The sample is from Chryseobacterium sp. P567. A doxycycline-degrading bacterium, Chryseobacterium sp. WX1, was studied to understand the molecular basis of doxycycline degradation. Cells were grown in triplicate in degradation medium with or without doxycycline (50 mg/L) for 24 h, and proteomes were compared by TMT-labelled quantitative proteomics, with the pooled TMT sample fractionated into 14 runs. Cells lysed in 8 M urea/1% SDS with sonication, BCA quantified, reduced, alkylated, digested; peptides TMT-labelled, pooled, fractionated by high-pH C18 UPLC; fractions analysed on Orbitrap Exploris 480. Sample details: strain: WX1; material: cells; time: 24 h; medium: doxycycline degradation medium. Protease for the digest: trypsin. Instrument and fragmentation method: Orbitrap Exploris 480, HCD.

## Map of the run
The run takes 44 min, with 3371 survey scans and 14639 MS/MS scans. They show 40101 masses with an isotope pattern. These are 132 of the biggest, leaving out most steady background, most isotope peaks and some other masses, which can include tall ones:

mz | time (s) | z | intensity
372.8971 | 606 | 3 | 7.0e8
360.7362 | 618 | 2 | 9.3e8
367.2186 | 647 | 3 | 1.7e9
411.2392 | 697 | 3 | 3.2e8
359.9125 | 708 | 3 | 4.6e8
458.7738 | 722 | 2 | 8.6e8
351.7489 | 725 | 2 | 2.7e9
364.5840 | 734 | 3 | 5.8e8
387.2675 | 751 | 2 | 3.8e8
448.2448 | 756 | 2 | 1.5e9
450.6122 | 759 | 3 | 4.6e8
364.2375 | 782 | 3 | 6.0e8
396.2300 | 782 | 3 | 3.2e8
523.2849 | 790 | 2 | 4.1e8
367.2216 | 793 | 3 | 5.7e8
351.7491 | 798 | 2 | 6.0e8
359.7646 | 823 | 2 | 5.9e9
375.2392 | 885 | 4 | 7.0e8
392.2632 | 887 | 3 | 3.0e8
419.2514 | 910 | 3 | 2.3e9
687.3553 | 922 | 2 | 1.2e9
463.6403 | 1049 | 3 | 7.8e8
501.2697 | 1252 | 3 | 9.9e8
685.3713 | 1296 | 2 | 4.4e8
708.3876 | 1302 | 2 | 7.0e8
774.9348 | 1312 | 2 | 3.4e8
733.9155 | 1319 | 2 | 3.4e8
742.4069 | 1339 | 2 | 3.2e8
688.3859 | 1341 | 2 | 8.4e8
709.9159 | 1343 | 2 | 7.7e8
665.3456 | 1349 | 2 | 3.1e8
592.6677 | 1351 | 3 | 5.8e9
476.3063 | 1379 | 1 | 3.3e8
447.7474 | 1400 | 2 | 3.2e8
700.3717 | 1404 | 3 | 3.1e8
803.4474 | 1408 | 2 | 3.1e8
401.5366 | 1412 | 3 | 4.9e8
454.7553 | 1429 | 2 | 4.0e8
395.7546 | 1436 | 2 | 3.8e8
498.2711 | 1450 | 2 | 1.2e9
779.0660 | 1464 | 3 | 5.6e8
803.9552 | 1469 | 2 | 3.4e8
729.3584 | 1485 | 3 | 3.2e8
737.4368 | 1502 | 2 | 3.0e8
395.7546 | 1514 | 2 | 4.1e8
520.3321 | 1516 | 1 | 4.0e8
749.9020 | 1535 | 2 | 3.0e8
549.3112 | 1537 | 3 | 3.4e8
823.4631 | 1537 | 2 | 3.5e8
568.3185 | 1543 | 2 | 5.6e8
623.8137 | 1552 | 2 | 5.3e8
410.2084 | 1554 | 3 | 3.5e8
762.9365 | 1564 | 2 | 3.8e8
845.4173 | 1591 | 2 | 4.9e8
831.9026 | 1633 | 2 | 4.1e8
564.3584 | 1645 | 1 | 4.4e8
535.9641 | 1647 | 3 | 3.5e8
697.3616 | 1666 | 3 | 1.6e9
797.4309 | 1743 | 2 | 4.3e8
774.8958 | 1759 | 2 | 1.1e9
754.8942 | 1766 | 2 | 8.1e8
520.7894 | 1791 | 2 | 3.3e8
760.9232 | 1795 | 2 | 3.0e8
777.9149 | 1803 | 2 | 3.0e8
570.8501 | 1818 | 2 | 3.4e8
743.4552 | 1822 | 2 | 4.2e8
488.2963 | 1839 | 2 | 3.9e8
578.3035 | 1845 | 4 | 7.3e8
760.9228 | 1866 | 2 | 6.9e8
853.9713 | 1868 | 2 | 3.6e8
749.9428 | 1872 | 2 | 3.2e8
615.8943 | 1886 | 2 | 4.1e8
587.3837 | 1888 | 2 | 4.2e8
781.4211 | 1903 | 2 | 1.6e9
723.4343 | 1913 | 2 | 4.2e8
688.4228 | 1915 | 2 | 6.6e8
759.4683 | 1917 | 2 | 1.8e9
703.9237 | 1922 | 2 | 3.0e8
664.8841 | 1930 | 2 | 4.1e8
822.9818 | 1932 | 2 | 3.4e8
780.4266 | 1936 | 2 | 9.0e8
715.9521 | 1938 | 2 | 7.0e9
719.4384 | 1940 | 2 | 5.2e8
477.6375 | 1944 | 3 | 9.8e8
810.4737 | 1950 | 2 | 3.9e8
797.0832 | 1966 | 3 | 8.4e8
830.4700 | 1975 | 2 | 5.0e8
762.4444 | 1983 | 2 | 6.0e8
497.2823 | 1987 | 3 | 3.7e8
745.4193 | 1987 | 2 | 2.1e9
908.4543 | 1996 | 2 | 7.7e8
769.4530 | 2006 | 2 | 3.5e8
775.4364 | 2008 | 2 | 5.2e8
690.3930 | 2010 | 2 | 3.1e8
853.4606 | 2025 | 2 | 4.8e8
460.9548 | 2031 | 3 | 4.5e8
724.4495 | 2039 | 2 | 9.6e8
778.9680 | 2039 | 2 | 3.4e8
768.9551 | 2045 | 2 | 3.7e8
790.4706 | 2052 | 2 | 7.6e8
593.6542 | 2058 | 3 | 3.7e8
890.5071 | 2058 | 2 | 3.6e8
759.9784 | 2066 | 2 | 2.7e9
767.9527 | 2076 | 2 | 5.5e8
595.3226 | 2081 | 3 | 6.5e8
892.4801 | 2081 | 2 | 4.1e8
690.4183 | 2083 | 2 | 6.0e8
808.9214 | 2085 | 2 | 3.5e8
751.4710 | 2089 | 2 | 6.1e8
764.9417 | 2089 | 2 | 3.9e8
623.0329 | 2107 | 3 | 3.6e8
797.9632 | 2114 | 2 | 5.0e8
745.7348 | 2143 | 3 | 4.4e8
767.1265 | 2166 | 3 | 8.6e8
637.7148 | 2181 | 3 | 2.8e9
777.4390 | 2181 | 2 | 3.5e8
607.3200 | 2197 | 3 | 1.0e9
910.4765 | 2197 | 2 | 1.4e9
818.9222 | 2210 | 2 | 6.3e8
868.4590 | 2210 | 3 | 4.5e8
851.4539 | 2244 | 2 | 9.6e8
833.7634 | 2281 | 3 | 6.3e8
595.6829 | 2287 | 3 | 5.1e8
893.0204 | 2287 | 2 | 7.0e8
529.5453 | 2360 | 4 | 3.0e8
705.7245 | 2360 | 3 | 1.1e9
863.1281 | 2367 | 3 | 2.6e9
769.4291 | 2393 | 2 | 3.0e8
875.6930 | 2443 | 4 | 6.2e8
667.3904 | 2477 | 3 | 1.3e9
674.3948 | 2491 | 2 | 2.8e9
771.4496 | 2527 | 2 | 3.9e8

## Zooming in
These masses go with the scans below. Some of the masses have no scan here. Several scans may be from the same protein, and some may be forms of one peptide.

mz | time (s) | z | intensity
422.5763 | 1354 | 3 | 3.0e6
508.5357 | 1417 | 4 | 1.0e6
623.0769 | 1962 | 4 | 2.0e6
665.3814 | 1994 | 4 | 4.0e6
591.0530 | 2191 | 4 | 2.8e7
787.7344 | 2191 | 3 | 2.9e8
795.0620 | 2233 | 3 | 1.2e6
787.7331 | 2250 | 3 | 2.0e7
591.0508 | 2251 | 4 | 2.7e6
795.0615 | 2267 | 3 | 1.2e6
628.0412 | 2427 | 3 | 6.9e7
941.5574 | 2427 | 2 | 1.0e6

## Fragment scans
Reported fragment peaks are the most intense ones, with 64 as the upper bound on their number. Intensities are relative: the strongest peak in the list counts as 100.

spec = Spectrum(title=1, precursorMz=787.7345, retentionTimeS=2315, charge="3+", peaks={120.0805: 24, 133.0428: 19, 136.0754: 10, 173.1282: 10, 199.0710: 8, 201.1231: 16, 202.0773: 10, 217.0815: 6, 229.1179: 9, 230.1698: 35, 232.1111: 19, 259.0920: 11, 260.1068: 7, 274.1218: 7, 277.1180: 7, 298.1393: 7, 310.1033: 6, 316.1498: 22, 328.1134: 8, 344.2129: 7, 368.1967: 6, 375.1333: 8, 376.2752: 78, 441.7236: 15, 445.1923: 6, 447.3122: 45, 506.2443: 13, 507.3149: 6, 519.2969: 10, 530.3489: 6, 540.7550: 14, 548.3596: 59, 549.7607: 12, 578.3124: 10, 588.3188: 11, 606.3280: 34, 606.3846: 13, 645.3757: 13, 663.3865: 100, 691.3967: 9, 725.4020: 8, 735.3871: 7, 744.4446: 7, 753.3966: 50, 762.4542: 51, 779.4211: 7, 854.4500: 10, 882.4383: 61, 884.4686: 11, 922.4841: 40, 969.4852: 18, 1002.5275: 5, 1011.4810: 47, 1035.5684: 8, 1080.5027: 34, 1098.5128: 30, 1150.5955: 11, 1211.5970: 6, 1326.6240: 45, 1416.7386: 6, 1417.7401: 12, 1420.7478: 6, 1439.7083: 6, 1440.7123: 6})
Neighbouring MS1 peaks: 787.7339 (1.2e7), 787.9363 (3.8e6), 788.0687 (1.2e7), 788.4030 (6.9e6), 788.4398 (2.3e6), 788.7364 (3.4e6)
Proposed sequence: [+229.1629]-TSTSFEESLDLC[+57.0215]VDTAK[+229.1629] (0.99)
Source protein: a variant or close relative of Ribosome-associated translation inhibitor RaiA (EU348_02205, A0A411DI38, Chryseobacterium indologenes)
Labelled peaks: 120.0805: imm(F), 133.0428: imm(C(cam)), 173.1282: int SL-CO, 199.0710: int ES-H2O, 201.1231: int SL, 217.0815: int ES, 229.1179: int LD, 230.1698: cleaved tag, 232.1111: int C[+57.0215]V-CO, 259.0920: int EE, 260.1068: int C[+57.0215]V, 274.1218: int LC[+57.0215], 277.1180: int FE, 298.1393: int SLD-H2O, 316.1498: int SLD, 375.1333: int C[+57.0215]VD, 376.2752: y1, 445.1923: int ESLD, 447.3122: y2, 519.2969: b3, 530.3489: y3-H2O, 548.3596: y3, 588.3188: b4-H2O, 606.3280: b4, 645.3757: y4-H2O, 663.3865: y4, 725.4020: a5, 735.3871: b5-H2O, 744.4446: y5-H2O, 753.3966: b5, 762.4542: y5, 854.4500: a6, 882.4383: b6, 922.4841: y6, 1011.4810: b7, 1035.5684: y7, 1080.5027: b8-H2O, 1098.5128: b8, 1150.5955: y8, 1211.5970: b9, 1326.6240: b10, 1439.7083: b11, 1440.7123: b11 M+1

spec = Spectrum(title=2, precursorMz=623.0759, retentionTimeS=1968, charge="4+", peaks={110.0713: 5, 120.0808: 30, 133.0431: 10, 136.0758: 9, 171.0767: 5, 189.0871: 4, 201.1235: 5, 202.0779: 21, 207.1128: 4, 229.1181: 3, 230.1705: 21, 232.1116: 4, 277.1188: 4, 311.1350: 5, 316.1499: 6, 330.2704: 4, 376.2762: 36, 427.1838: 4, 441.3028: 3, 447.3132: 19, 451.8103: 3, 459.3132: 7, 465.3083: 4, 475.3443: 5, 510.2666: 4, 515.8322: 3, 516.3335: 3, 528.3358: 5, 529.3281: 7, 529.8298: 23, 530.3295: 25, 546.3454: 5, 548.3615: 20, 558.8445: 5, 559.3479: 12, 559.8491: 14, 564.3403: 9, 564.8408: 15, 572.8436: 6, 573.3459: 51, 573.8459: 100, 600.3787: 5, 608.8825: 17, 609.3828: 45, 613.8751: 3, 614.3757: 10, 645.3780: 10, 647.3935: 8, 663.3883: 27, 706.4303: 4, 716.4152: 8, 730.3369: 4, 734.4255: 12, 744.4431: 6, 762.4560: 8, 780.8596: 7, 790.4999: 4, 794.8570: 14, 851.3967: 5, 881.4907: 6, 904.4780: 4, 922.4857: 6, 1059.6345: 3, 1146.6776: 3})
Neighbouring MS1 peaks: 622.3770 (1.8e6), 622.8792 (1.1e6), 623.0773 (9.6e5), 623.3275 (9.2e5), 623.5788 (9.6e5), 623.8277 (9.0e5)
Against scan 1, the neutral mass is about 128.09 Da heavier. The peaks in common include scan 1's y1, y2, y3, y4, y5 and y6. Moved by the same mass: scan 1's b3 to 647.3935 (b4 here), b4 to 734.4255 (b5 here), b5 to 881.4907 (b6 here).
Proposed sequence: K[+229.1629]TSTSFEESLDLC[+57.0215]VDTAK[+229.1629] (0.75) or [+229.1629]-KTSTSFEESLDLC[+57.0215]VDTAK[+229.1629] (0.20)
Source protein: a variant or close relative of Ribosome-associated translation inhibitor RaiA (EU348_02205, A0A411DI38, Chryseobacterium indologenes)
Labelled peaks under the best match: 120.0808: imm(F), 133.0431: imm(C(cam)), 230.1705: cleaved tag, 316.1499: int SLD, 330.2704: a1, 376.2762: y1, 441.3028: b2-H2O, 447.3132: y2, 459.3132: b2, 528.3358: b3-H2O, 546.3454: b3, 548.3615: y3, 645.3780: y4-H2O, 647.3935: b4, 663.3883: y4, 706.4303: a5, 716.4152: b5-H2O, 734.4255: b5, 744.4431: y5-H2O, 762.4560: y5, 881.4907: b6, 904.4780: y6-H2O, 922.4857: y6

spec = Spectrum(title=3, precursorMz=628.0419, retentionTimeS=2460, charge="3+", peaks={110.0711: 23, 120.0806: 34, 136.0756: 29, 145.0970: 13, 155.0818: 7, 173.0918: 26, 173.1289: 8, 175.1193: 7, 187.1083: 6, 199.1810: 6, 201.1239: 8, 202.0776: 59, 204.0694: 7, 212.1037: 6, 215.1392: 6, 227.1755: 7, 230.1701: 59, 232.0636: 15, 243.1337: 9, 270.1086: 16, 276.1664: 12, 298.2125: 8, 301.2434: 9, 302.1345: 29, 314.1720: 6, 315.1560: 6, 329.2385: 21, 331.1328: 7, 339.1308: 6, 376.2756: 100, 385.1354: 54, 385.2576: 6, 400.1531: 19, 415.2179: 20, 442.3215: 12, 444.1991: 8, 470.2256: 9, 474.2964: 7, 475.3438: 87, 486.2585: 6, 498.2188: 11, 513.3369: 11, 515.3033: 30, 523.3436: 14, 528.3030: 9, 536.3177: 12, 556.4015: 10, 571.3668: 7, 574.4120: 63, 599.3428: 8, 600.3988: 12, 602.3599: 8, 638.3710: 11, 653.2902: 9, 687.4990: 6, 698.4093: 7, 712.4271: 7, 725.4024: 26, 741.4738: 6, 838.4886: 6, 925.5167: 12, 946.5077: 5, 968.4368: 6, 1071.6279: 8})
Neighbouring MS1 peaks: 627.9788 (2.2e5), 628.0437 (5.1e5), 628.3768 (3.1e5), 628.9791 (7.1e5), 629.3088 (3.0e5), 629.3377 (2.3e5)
Proposed sequence: TAEIILAVPGDDIVVK[+229.1629] (0.99)
Source protein: Ribosome-associated translation inhibitor RaiA (EU348_02205, A0A411DI38, Chryseobacterium indologenes)
Labelled peaks: 145.0970: a2, 155.0818: b2-H2O, 173.0918: b2, 230.1701: cleaved tag, 270.1086: int PGD, 298.2125: int ILA, 302.1345: b3, 314.1720: int AEI, 376.2756: y1, 385.1354: int PGDD, 415.2179: b4, 475.3438: y2, 498.2188: int PGDDI, 528.3030: b5, 536.3177: y8^2, 556.4015: y3-H2O, 574.4120: y3, 687.4990: y4, 712.4271: b7, 1071.6279: y8

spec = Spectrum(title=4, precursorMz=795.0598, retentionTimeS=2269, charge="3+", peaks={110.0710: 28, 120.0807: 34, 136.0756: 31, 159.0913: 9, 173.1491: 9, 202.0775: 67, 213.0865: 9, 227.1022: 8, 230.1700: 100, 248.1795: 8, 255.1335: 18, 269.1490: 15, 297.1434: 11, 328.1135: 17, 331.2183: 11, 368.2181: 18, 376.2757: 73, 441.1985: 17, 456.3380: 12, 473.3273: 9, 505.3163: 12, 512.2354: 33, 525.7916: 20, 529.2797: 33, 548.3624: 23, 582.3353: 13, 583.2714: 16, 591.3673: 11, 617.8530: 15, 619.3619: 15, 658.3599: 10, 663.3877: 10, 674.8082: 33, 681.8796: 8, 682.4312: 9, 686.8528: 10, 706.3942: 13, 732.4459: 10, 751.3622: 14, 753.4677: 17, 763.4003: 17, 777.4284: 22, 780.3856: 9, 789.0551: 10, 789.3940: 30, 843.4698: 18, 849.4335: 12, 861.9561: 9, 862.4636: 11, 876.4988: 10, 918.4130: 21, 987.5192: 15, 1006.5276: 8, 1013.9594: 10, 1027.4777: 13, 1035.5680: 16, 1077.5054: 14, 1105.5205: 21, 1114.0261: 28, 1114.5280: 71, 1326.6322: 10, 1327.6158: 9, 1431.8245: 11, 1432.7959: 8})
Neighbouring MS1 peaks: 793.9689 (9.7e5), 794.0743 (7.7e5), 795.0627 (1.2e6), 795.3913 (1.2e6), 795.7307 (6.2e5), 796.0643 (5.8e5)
Proposed sequence: [+229.1629]-TSTSFEESLDLC[+57.0215]VDTAK[+229.1629] plus a sodium ion in place of a proton (+21.982 Da), site not determined (0.40)
Source protein: a variant or close relative of Ribosome-associated translation inhibitor RaiA (EU348_02205, A0A411DI38, Chryseobacterium indologenes), if the peptide is right
Labelled peaks: 120.0807: imm(F), 230.1700: cleaved tag, 331.2183: b1, 376.2757: y1, 548.3624: y3, 663.3877: y4, 686.8528: y10^2, 789.0551: precursor-H2O^3, 789.3940: precursor-NH3^3, 1035.5680: y7

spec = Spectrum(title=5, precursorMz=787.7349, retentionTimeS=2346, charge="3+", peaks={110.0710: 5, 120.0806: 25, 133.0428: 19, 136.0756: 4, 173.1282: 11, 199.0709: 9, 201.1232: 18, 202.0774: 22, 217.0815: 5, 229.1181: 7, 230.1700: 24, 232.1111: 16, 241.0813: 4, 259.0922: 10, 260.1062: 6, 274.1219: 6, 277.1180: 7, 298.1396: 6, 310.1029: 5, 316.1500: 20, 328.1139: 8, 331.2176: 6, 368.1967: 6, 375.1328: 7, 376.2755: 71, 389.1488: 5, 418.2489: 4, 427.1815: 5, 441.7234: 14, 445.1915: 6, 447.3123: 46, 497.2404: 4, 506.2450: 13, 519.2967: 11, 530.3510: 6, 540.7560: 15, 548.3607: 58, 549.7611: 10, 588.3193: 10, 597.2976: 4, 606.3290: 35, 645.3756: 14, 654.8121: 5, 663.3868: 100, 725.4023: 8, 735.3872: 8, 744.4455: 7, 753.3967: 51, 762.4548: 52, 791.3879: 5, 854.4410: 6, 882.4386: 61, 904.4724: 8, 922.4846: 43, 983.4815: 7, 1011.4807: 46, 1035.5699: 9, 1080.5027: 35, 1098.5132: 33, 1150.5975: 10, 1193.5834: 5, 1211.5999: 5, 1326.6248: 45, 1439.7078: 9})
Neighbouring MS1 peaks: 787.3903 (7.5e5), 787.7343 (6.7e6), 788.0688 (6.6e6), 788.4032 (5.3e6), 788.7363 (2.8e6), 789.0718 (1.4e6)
The same precursor as scan 1. The peaks in common include scan 1's y1, y2, y3, y4, y5, y6, y7 and y8.
Proposed sequence: [+229.1629]-TSTSFEESLDLC[+57.0215]VDTAK[+229.1629] (0.99)
Source protein: a variant or close relative of Ribosome-associated translation inhibitor RaiA (EU348_02205, A0A411DI38, Chryseobacterium indologenes)
Labelled peaks: 120.0806: imm(F), 133.0428: imm(C(cam)), 173.1282: int SL-CO, 199.0709: int ES-H2O, 201.1232: int SL, 217.0815: int ES, 229.1181: int LD, 230.1700: cleaved tag, 232.1111: int C[+57.0215]V-CO, 241.0813: int EE-H2O, 259.0922: int EE, 260.1062: int C[+57.0215]V, 274.1219: int LC[+57.0215], 277.1180: int FE, 298.1396: int SLD-H2O, 316.1500: int SLD, 331.2176: b1, 375.1328: int C[+57.0215]VD, 376.2755: y1, 389.1488: int DLC[+57.0215], 418.2489: b2, 445.1915: int ESLD, 447.3123: y2, 519.2967: b3, 530.3510: y3-H2O, 548.3607: y3, 588.3193: b4-H2O, 606.3290: b4, 645.3756: y4-H2O, 663.3868: y4, 725.4023: a5, 735.3872: b5-H2O, 744.4455: y5-H2O, 753.3967: b5, 762.4548: y5, 854.4410: a6, 882.4386: b6, 904.4724: y6-H2O, 922.4846: y6, 983.4815: a7, 1011.4807: b7, 1035.5699: y7, 1080.5027: b8-H2O, 1098.5132: b8, 1150.5975: y8, 1193.5834: b9-H2O, 1211.5999: b9, 1326.6248: b10, 1439.7078: b11

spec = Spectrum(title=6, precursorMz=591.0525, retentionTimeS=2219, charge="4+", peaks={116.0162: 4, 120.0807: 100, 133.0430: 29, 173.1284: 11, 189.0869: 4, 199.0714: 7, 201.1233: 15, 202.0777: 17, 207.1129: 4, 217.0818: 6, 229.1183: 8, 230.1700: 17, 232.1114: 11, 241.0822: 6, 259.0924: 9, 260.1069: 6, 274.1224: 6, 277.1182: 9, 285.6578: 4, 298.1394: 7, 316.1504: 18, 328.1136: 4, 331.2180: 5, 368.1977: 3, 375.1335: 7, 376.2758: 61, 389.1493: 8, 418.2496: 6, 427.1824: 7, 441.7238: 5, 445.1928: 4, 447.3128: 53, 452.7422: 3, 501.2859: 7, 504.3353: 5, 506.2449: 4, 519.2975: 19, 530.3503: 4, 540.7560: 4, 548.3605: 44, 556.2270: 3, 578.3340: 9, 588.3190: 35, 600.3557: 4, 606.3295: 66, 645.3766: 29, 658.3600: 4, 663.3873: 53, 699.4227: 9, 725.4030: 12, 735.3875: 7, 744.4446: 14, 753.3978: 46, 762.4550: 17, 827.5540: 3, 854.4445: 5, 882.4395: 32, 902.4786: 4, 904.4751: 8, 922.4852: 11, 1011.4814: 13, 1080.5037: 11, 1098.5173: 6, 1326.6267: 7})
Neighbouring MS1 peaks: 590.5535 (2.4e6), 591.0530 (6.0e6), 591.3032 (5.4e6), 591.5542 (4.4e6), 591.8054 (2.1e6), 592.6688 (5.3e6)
The same neutral mass as scan 1, at another charge, but 2 min earlier. Shared peaks include that scan's b8, b10, y1, y2, y3, y4, y5 and y6.
Proposed sequence: [+229.1629]-TSTSFEESLDLC[+57.0215]VDTAK[+229.1629] (0.99)
Source protein: a variant or close relative of Ribosome-associated translation inhibitor RaiA (EU348_02205, A0A411DI38, Chryseobacterium indologenes)
Labelled peaks: 120.0807: imm(F), 133.0430: imm(C(cam)), 173.1284: int SL-CO, 189.0869: int ST, 199.0714: int ES-H2O, 201.1233: int SL, 217.0818: int ES, 229.1183: int LD, 230.1700: cleaved tag, 232.1114: int C[+57.0215]V-CO, 241.0822: int EE-H2O, 259.0924: int EE, 260.1069: int C[+57.0215]V, 274.1224: int LC[+57.0215], 277.1182: int FE, 298.1394: int SLD-H2O, 316.1504: int SLD, 331.2180: b1, 375.1335: int C[+57.0215]VD, 376.2758: y1, 389.1493: int DLC[+57.0215], 418.2496: b2, 445.1928: int ESLD, 447.3128: y2, 452.7422: y6-H2O^2, 501.2859: b3-H2O, 519.2975: b3, 530.3503: y3-H2O, 548.3605: y3, 578.3340: a4, 588.3190: b4-H2O, 606.3295: b4, 645.3766: y4-H2O, 663.3873: y4, 725.4030: a5, 735.3875: b5-H2O, 744.4446: y5-H2O, 753.3978: b5, 762.4550: y5, 854.4445: a6, 882.4395: b6, 904.4751: y6-H2O, 922.4852: y6, 1011.4814: b7, 1080.5037: b8-H2O, 1098.5173: b8, 1326.6267: b10

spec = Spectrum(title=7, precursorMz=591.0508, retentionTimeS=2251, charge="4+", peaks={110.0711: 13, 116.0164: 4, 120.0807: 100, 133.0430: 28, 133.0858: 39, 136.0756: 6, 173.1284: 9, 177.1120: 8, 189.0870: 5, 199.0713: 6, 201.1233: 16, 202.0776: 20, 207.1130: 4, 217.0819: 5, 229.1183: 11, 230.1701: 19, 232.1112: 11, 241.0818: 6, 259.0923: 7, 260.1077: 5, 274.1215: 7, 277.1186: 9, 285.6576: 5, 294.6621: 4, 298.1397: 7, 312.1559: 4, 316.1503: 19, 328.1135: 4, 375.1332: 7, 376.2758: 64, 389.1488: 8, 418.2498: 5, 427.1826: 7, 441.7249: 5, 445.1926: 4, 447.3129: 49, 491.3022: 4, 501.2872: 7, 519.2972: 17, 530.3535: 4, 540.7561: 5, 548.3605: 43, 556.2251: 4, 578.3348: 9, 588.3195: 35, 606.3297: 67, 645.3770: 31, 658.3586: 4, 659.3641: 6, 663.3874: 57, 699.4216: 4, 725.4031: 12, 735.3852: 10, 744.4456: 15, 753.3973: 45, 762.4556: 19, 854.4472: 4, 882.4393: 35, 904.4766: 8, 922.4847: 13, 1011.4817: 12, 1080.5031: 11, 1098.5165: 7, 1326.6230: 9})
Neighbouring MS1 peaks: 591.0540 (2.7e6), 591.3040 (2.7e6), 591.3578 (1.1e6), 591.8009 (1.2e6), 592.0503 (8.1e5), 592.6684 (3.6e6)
The same precursor as scan 6. The peaks in common include scan 6's b8, b10, y1, y2, y3, y4, y5 and y6.
Proposed sequence: [+229.1629]-TSTSFEESLDLC[+57.0215]VDTAK[+229.1629] (0.99)
Source protein: a variant or close relative of Ribosome-associated translation inhibitor RaiA (EU348_02205, A0A411DI38, Chryseobacterium indologenes)
Labelled peaks: 120.0807: imm(F), 133.0430: imm(C(cam)), 173.1284: int SL-CO, 189.0870: int ST, 199.0713: int ES-H2O, 201.1233: int SL, 217.0819: int ES, 229.1183: int LD, 230.1701: cleaved tag, 232.1112: int C[+57.0215]V-CO, 241.0818: int EE-H2O, 259.0923: int EE, 260.1077: int C[+57.0215]V, 274.1215: int LC[+57.0215], 277.1186: int FE, 298.1397: int SLD-H2O, 316.1503: int SLD, 375.1332: int C[+57.0215]VD, 376.2758: y1, 389.1488: int DLC[+57.0215], 418.2498: b2, 445.1926: int ESLD, 447.3129: y2, 491.3022: a3, 501.2872: b3-H2O, 519.2972: b3, 530.3535: y3-H2O, 548.3605: y3, 578.3348: a4, 588.3195: b4-H2O, 606.3297: b4, 645.3770: y4-H2O, 663.3874: y4, 725.4031: a5, 735.3852: b5-H2O, 744.4456: y5-H2O, 753.3973: b5, 762.4556: y5, 854.4472: a6, 882.4393: b6, 904.4766: y6-H2O, 922.4847: y6, 1011.4817: b7, 1080.5031: b8-H2O, 1098.5165: b8, 1326.6230: b10

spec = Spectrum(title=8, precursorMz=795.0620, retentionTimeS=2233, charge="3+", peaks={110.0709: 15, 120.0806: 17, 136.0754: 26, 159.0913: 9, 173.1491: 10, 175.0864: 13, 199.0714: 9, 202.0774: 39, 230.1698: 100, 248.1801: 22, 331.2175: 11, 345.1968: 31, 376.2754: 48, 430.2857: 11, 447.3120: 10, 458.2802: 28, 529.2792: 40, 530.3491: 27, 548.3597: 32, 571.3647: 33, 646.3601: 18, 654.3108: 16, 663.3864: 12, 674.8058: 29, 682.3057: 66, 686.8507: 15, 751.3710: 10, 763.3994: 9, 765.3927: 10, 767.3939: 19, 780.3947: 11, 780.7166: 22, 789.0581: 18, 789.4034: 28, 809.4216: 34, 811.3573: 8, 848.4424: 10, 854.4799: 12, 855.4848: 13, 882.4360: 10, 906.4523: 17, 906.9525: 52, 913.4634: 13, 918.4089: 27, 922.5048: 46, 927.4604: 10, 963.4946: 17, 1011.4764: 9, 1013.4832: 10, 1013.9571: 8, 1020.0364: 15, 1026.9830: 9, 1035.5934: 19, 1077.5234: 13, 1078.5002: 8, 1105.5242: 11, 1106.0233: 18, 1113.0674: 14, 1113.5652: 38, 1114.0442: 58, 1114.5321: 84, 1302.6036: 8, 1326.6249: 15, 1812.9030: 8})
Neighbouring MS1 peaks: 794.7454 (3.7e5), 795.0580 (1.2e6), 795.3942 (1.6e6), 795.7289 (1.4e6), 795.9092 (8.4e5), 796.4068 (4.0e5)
Proposed sequence: unidentified

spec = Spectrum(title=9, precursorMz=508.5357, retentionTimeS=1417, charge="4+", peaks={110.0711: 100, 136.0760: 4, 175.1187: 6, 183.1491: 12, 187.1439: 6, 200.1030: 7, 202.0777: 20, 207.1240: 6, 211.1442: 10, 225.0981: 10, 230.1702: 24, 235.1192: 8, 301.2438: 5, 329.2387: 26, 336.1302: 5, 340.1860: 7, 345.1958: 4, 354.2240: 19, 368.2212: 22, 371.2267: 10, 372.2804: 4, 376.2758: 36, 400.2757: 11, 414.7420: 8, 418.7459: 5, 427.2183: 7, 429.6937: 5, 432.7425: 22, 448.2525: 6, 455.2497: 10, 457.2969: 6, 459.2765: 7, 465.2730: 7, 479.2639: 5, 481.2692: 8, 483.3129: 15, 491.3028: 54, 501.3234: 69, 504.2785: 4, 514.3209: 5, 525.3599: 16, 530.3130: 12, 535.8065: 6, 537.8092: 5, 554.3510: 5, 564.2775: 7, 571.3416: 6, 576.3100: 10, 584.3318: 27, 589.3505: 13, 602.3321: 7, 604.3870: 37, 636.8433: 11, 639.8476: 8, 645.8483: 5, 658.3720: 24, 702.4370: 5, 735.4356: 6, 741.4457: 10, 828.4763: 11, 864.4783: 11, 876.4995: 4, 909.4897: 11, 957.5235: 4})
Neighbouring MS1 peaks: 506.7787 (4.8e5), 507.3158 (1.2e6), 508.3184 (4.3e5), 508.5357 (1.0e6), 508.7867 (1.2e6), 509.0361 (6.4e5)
Proposed sequence: [+229.1629]-GLTPHEPLESHIDK[+229.1629] (0.99)
Source protein: Ribosome-associated translation inhibitor RaiA (EU348_02205, A0A411DI38, Chryseobacterium indologenes)
Labelled peaks: 110.0711: imm(H), 183.1491: int PL-CO, 207.1240: int PH-CO, 211.1442: int PL, 225.0981: int SH, 230.1702: cleaved tag, 235.1192: int PH, 340.1860: int EPL, 368.2212: b5^2, 371.2267: y4^2, 372.2804: a2, 376.2758: y1, 400.2757: b2, 414.7420: y5^2, 427.2183: int PLES, 432.7425: b6^2, 479.2639: y6^2, 481.2692: b7^2, 483.3129: b3-H2O, 491.3028: y2, 501.3234: b3, 504.2785: precursor-NH3^4, 535.8065: y7^2, 537.8092: b8^2, 564.2775: int PLESH, 584.3318: y8^2, 602.3321: b9^2, 604.3870: y3, 636.8433: b10-H2O^2, 639.8476: y9-H2O^2, 645.8483: b10^2, 735.4356: b5, 741.4457: y4, 828.4763: y5, 864.4783: b6, 957.5235: y6

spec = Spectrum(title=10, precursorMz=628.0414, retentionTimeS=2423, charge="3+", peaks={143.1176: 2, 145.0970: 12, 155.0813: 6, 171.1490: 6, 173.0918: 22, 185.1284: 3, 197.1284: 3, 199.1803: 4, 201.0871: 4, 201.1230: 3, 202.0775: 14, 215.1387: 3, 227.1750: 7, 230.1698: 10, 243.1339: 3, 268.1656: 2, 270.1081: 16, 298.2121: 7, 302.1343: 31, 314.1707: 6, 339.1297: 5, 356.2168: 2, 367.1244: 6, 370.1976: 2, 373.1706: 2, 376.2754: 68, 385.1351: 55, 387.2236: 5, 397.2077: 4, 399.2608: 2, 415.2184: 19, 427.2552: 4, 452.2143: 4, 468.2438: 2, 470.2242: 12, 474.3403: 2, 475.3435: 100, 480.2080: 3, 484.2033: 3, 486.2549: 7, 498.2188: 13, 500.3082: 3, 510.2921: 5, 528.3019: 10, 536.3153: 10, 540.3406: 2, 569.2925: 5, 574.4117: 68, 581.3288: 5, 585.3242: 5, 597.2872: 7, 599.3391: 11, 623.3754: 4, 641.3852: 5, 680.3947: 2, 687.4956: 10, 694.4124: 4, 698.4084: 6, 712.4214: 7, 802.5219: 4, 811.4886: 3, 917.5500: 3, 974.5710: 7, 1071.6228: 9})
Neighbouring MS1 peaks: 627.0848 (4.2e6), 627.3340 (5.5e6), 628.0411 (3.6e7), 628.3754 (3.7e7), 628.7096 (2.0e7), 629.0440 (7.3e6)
Same precursor as scan 3. Recurring here: that scan's b5, b7, y1, y2, y3, y4, y8 and y8^2.
Proposed sequence: TAEIILAVPGDDIVVK[+229.1629] (0.99)
Source protein: Ribosome-associated translation inhibitor RaiA (EU348_02205, A0A411DI38, Chryseobacterium indologenes)
Labelled peaks: 145.0970: a2, 155.0813: b2-H2O, 173.0918: b2, 185.1284: int LA, 197.1284: int VP, 199.1803: int II-CO, 201.0871: int AE, 215.1387: int EI-CO, 227.1750: int II, 230.1698: cleaved tag, 243.1339: int EI, 268.1656: int AVP, 270.1081: int PGD, 298.2121: int ILA, 302.1343: b3, 314.1707: int AEI, 356.2168: int EII, 376.2754: y1, 385.1351: int PGDD, 387.2236: a4, 397.2077: b4-H2O, 415.2184: b4, 427.2552: int AEII, 475.3435: y2, 498.2188: int PGDDI, 500.3082: a5, 510.2921: b5-H2O, 528.3019: b5, 536.3153: y8^2, 574.4117: y3, 597.2872: int PGDDIV, 623.3754: b6-H2O, 641.3852: b6, 687.4956: y4, 694.4124: b7-H2O, 712.4214: b7, 802.5219: y5, 811.4886: b8, 917.5500: y6, 974.5710: y7, 1071.6228: y8

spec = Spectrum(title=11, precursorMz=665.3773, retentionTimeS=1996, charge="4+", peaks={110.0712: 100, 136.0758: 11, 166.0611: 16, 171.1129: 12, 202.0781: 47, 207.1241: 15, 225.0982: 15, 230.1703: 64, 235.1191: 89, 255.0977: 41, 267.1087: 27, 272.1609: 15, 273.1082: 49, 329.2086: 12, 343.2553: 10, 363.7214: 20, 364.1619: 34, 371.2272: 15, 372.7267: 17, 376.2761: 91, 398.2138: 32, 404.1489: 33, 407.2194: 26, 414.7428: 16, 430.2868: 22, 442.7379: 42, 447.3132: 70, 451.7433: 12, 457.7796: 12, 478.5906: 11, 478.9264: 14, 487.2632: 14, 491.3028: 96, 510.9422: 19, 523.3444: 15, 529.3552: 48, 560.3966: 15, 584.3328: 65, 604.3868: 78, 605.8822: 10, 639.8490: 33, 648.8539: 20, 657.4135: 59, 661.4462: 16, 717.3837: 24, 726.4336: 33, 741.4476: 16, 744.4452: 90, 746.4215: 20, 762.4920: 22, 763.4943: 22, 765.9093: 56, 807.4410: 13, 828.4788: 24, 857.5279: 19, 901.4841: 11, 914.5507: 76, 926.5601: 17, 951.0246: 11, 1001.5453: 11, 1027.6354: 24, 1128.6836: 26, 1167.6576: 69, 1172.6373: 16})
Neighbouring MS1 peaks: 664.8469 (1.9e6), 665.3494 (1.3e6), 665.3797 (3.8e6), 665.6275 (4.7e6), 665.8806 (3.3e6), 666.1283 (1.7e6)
Relative to scan 9, the neutral mass is about 627.37 Da heavier. The peaks in common include that scan's y1, y2, y3, y4, y4^2, y5, y5^2 and y8^2. Shifted by that mass, divided by the ion's charge: scan 9's b2 to 1027.6354 (b8 here), b3 to 1128.6836 (b9 here), b6^2 to 746.4215 (b12^2 here).
Proposed sequence: [+229.1629]-ISVQSIGLTPHEPLESHIDK[+229.1629] (0.99)
Source protein: Ribosome-associated translation inhibitor RaiA (EU348_02205, A0A411DI38, Chryseobacterium indologenes)
Labelled peaks: 110.0712: imm(H), 171.1129: int IG, 207.1241: int PH-CO, 225.0982: int SH, 230.1703: cleaved tag, 235.1191: int PH, 267.1087: int HE, 272.1609: int GLT, 343.2553: b1, 364.1619: int PHE, 371.2272: y4^2, 376.2761: y1, 414.7428: y5^2, 430.2868: b2, 478.5906: y10^3, 478.9264: y10^3 M+1, 491.3028: y2, 510.9422: y11^3, 529.3552: b3, 584.3328: y8^2, 604.3868: y3, 639.8490: y9-H2O^2, 648.8539: y9^2, 657.4135: b4, 717.3837: y10^2, 726.4336: b5-H2O, 741.4476: y4, 744.4452: b5, 746.4215: b12^2, 765.9093: y11^2, 828.4788: y5, 857.5279: b6, 901.4841: y14^2, 914.5507: b7, 1001.5453: y16^2, 1027.6354: b8, 1128.6836: b9, 1167.6576: y8

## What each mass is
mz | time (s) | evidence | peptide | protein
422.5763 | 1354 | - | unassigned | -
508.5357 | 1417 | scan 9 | [+229.1629]-GLTPHEPLESHIDK[+229.1629] | Ribosome-associated translation inhibitor RaiA (A0A411DI38)
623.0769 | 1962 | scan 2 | K[+229.1629]TSTSFEESLDLC[+57.0215]VDTAK[+229.1629] (site uncertain) | a variant or close relative of Ribosome-associated translation inhibitor RaiA (A0A411DI38)
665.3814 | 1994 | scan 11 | [+229.1629]-ISVQSIGLTPHEPLESHIDK[+229.1629] | Ribosome-associated translation inhibitor RaiA (A0A411DI38)
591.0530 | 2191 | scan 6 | [+229.1629]-TSTSFEESLDLC[+57.0215]VDTAK[+229.1629] | a variant or close relative of Ribosome-associated translation inhibitor RaiA (A0A411DI38)
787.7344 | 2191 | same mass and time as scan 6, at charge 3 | [+229.1629]-TSTSFEESLDLC[+57.0215]VDTAK[+229.1629] | a variant or close relative of Ribosome-associated translation inhibitor RaiA (A0A411DI38)
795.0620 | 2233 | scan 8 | unassigned | -
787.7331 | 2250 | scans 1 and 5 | [+229.1629]-TSTSFEESLDLC[+57.0215]VDTAK[+229.1629] | a variant or close relative of Ribosome-associated translation inhibitor RaiA (A0A411DI38)
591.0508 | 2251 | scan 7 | [+229.1629]-TSTSFEESLDLC[+57.0215]VDTAK[+229.1629] | a variant or close relative of Ribosome-associated translation inhibitor RaiA (A0A411DI38)
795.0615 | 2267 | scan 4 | [+229.1629]-TSTSFEESLDLC[+57.0215]VDTAK[+229.1629] and a sodium ion in place of a proton (+21.982 Da), position not fixed by the fragments (only a guess) | a variant or close relative of Ribosome-associated translation inhibitor RaiA (A0A411DI38), if the peptide is right
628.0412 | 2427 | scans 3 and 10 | TAEIILAVPGDDIVVK[+229.1629] | Ribosome-associated translation inhibitor RaiA (A0A411DI38)
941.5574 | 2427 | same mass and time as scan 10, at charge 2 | TAEIILAVPGDDIVVK[+229.1629] | Ribosome-associated translation inhibitor RaiA (A0A411DI38)

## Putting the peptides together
- Scans 1, 2, 3, 5, 6, 7, 9, 10 and 11: 5 peptides of Ribosome-associated translation inhibitor RaiA (EU348_02205, A0A411DI38, Chryseobacterium indologenes) or of its close relatives. Scan 4 may belong here too.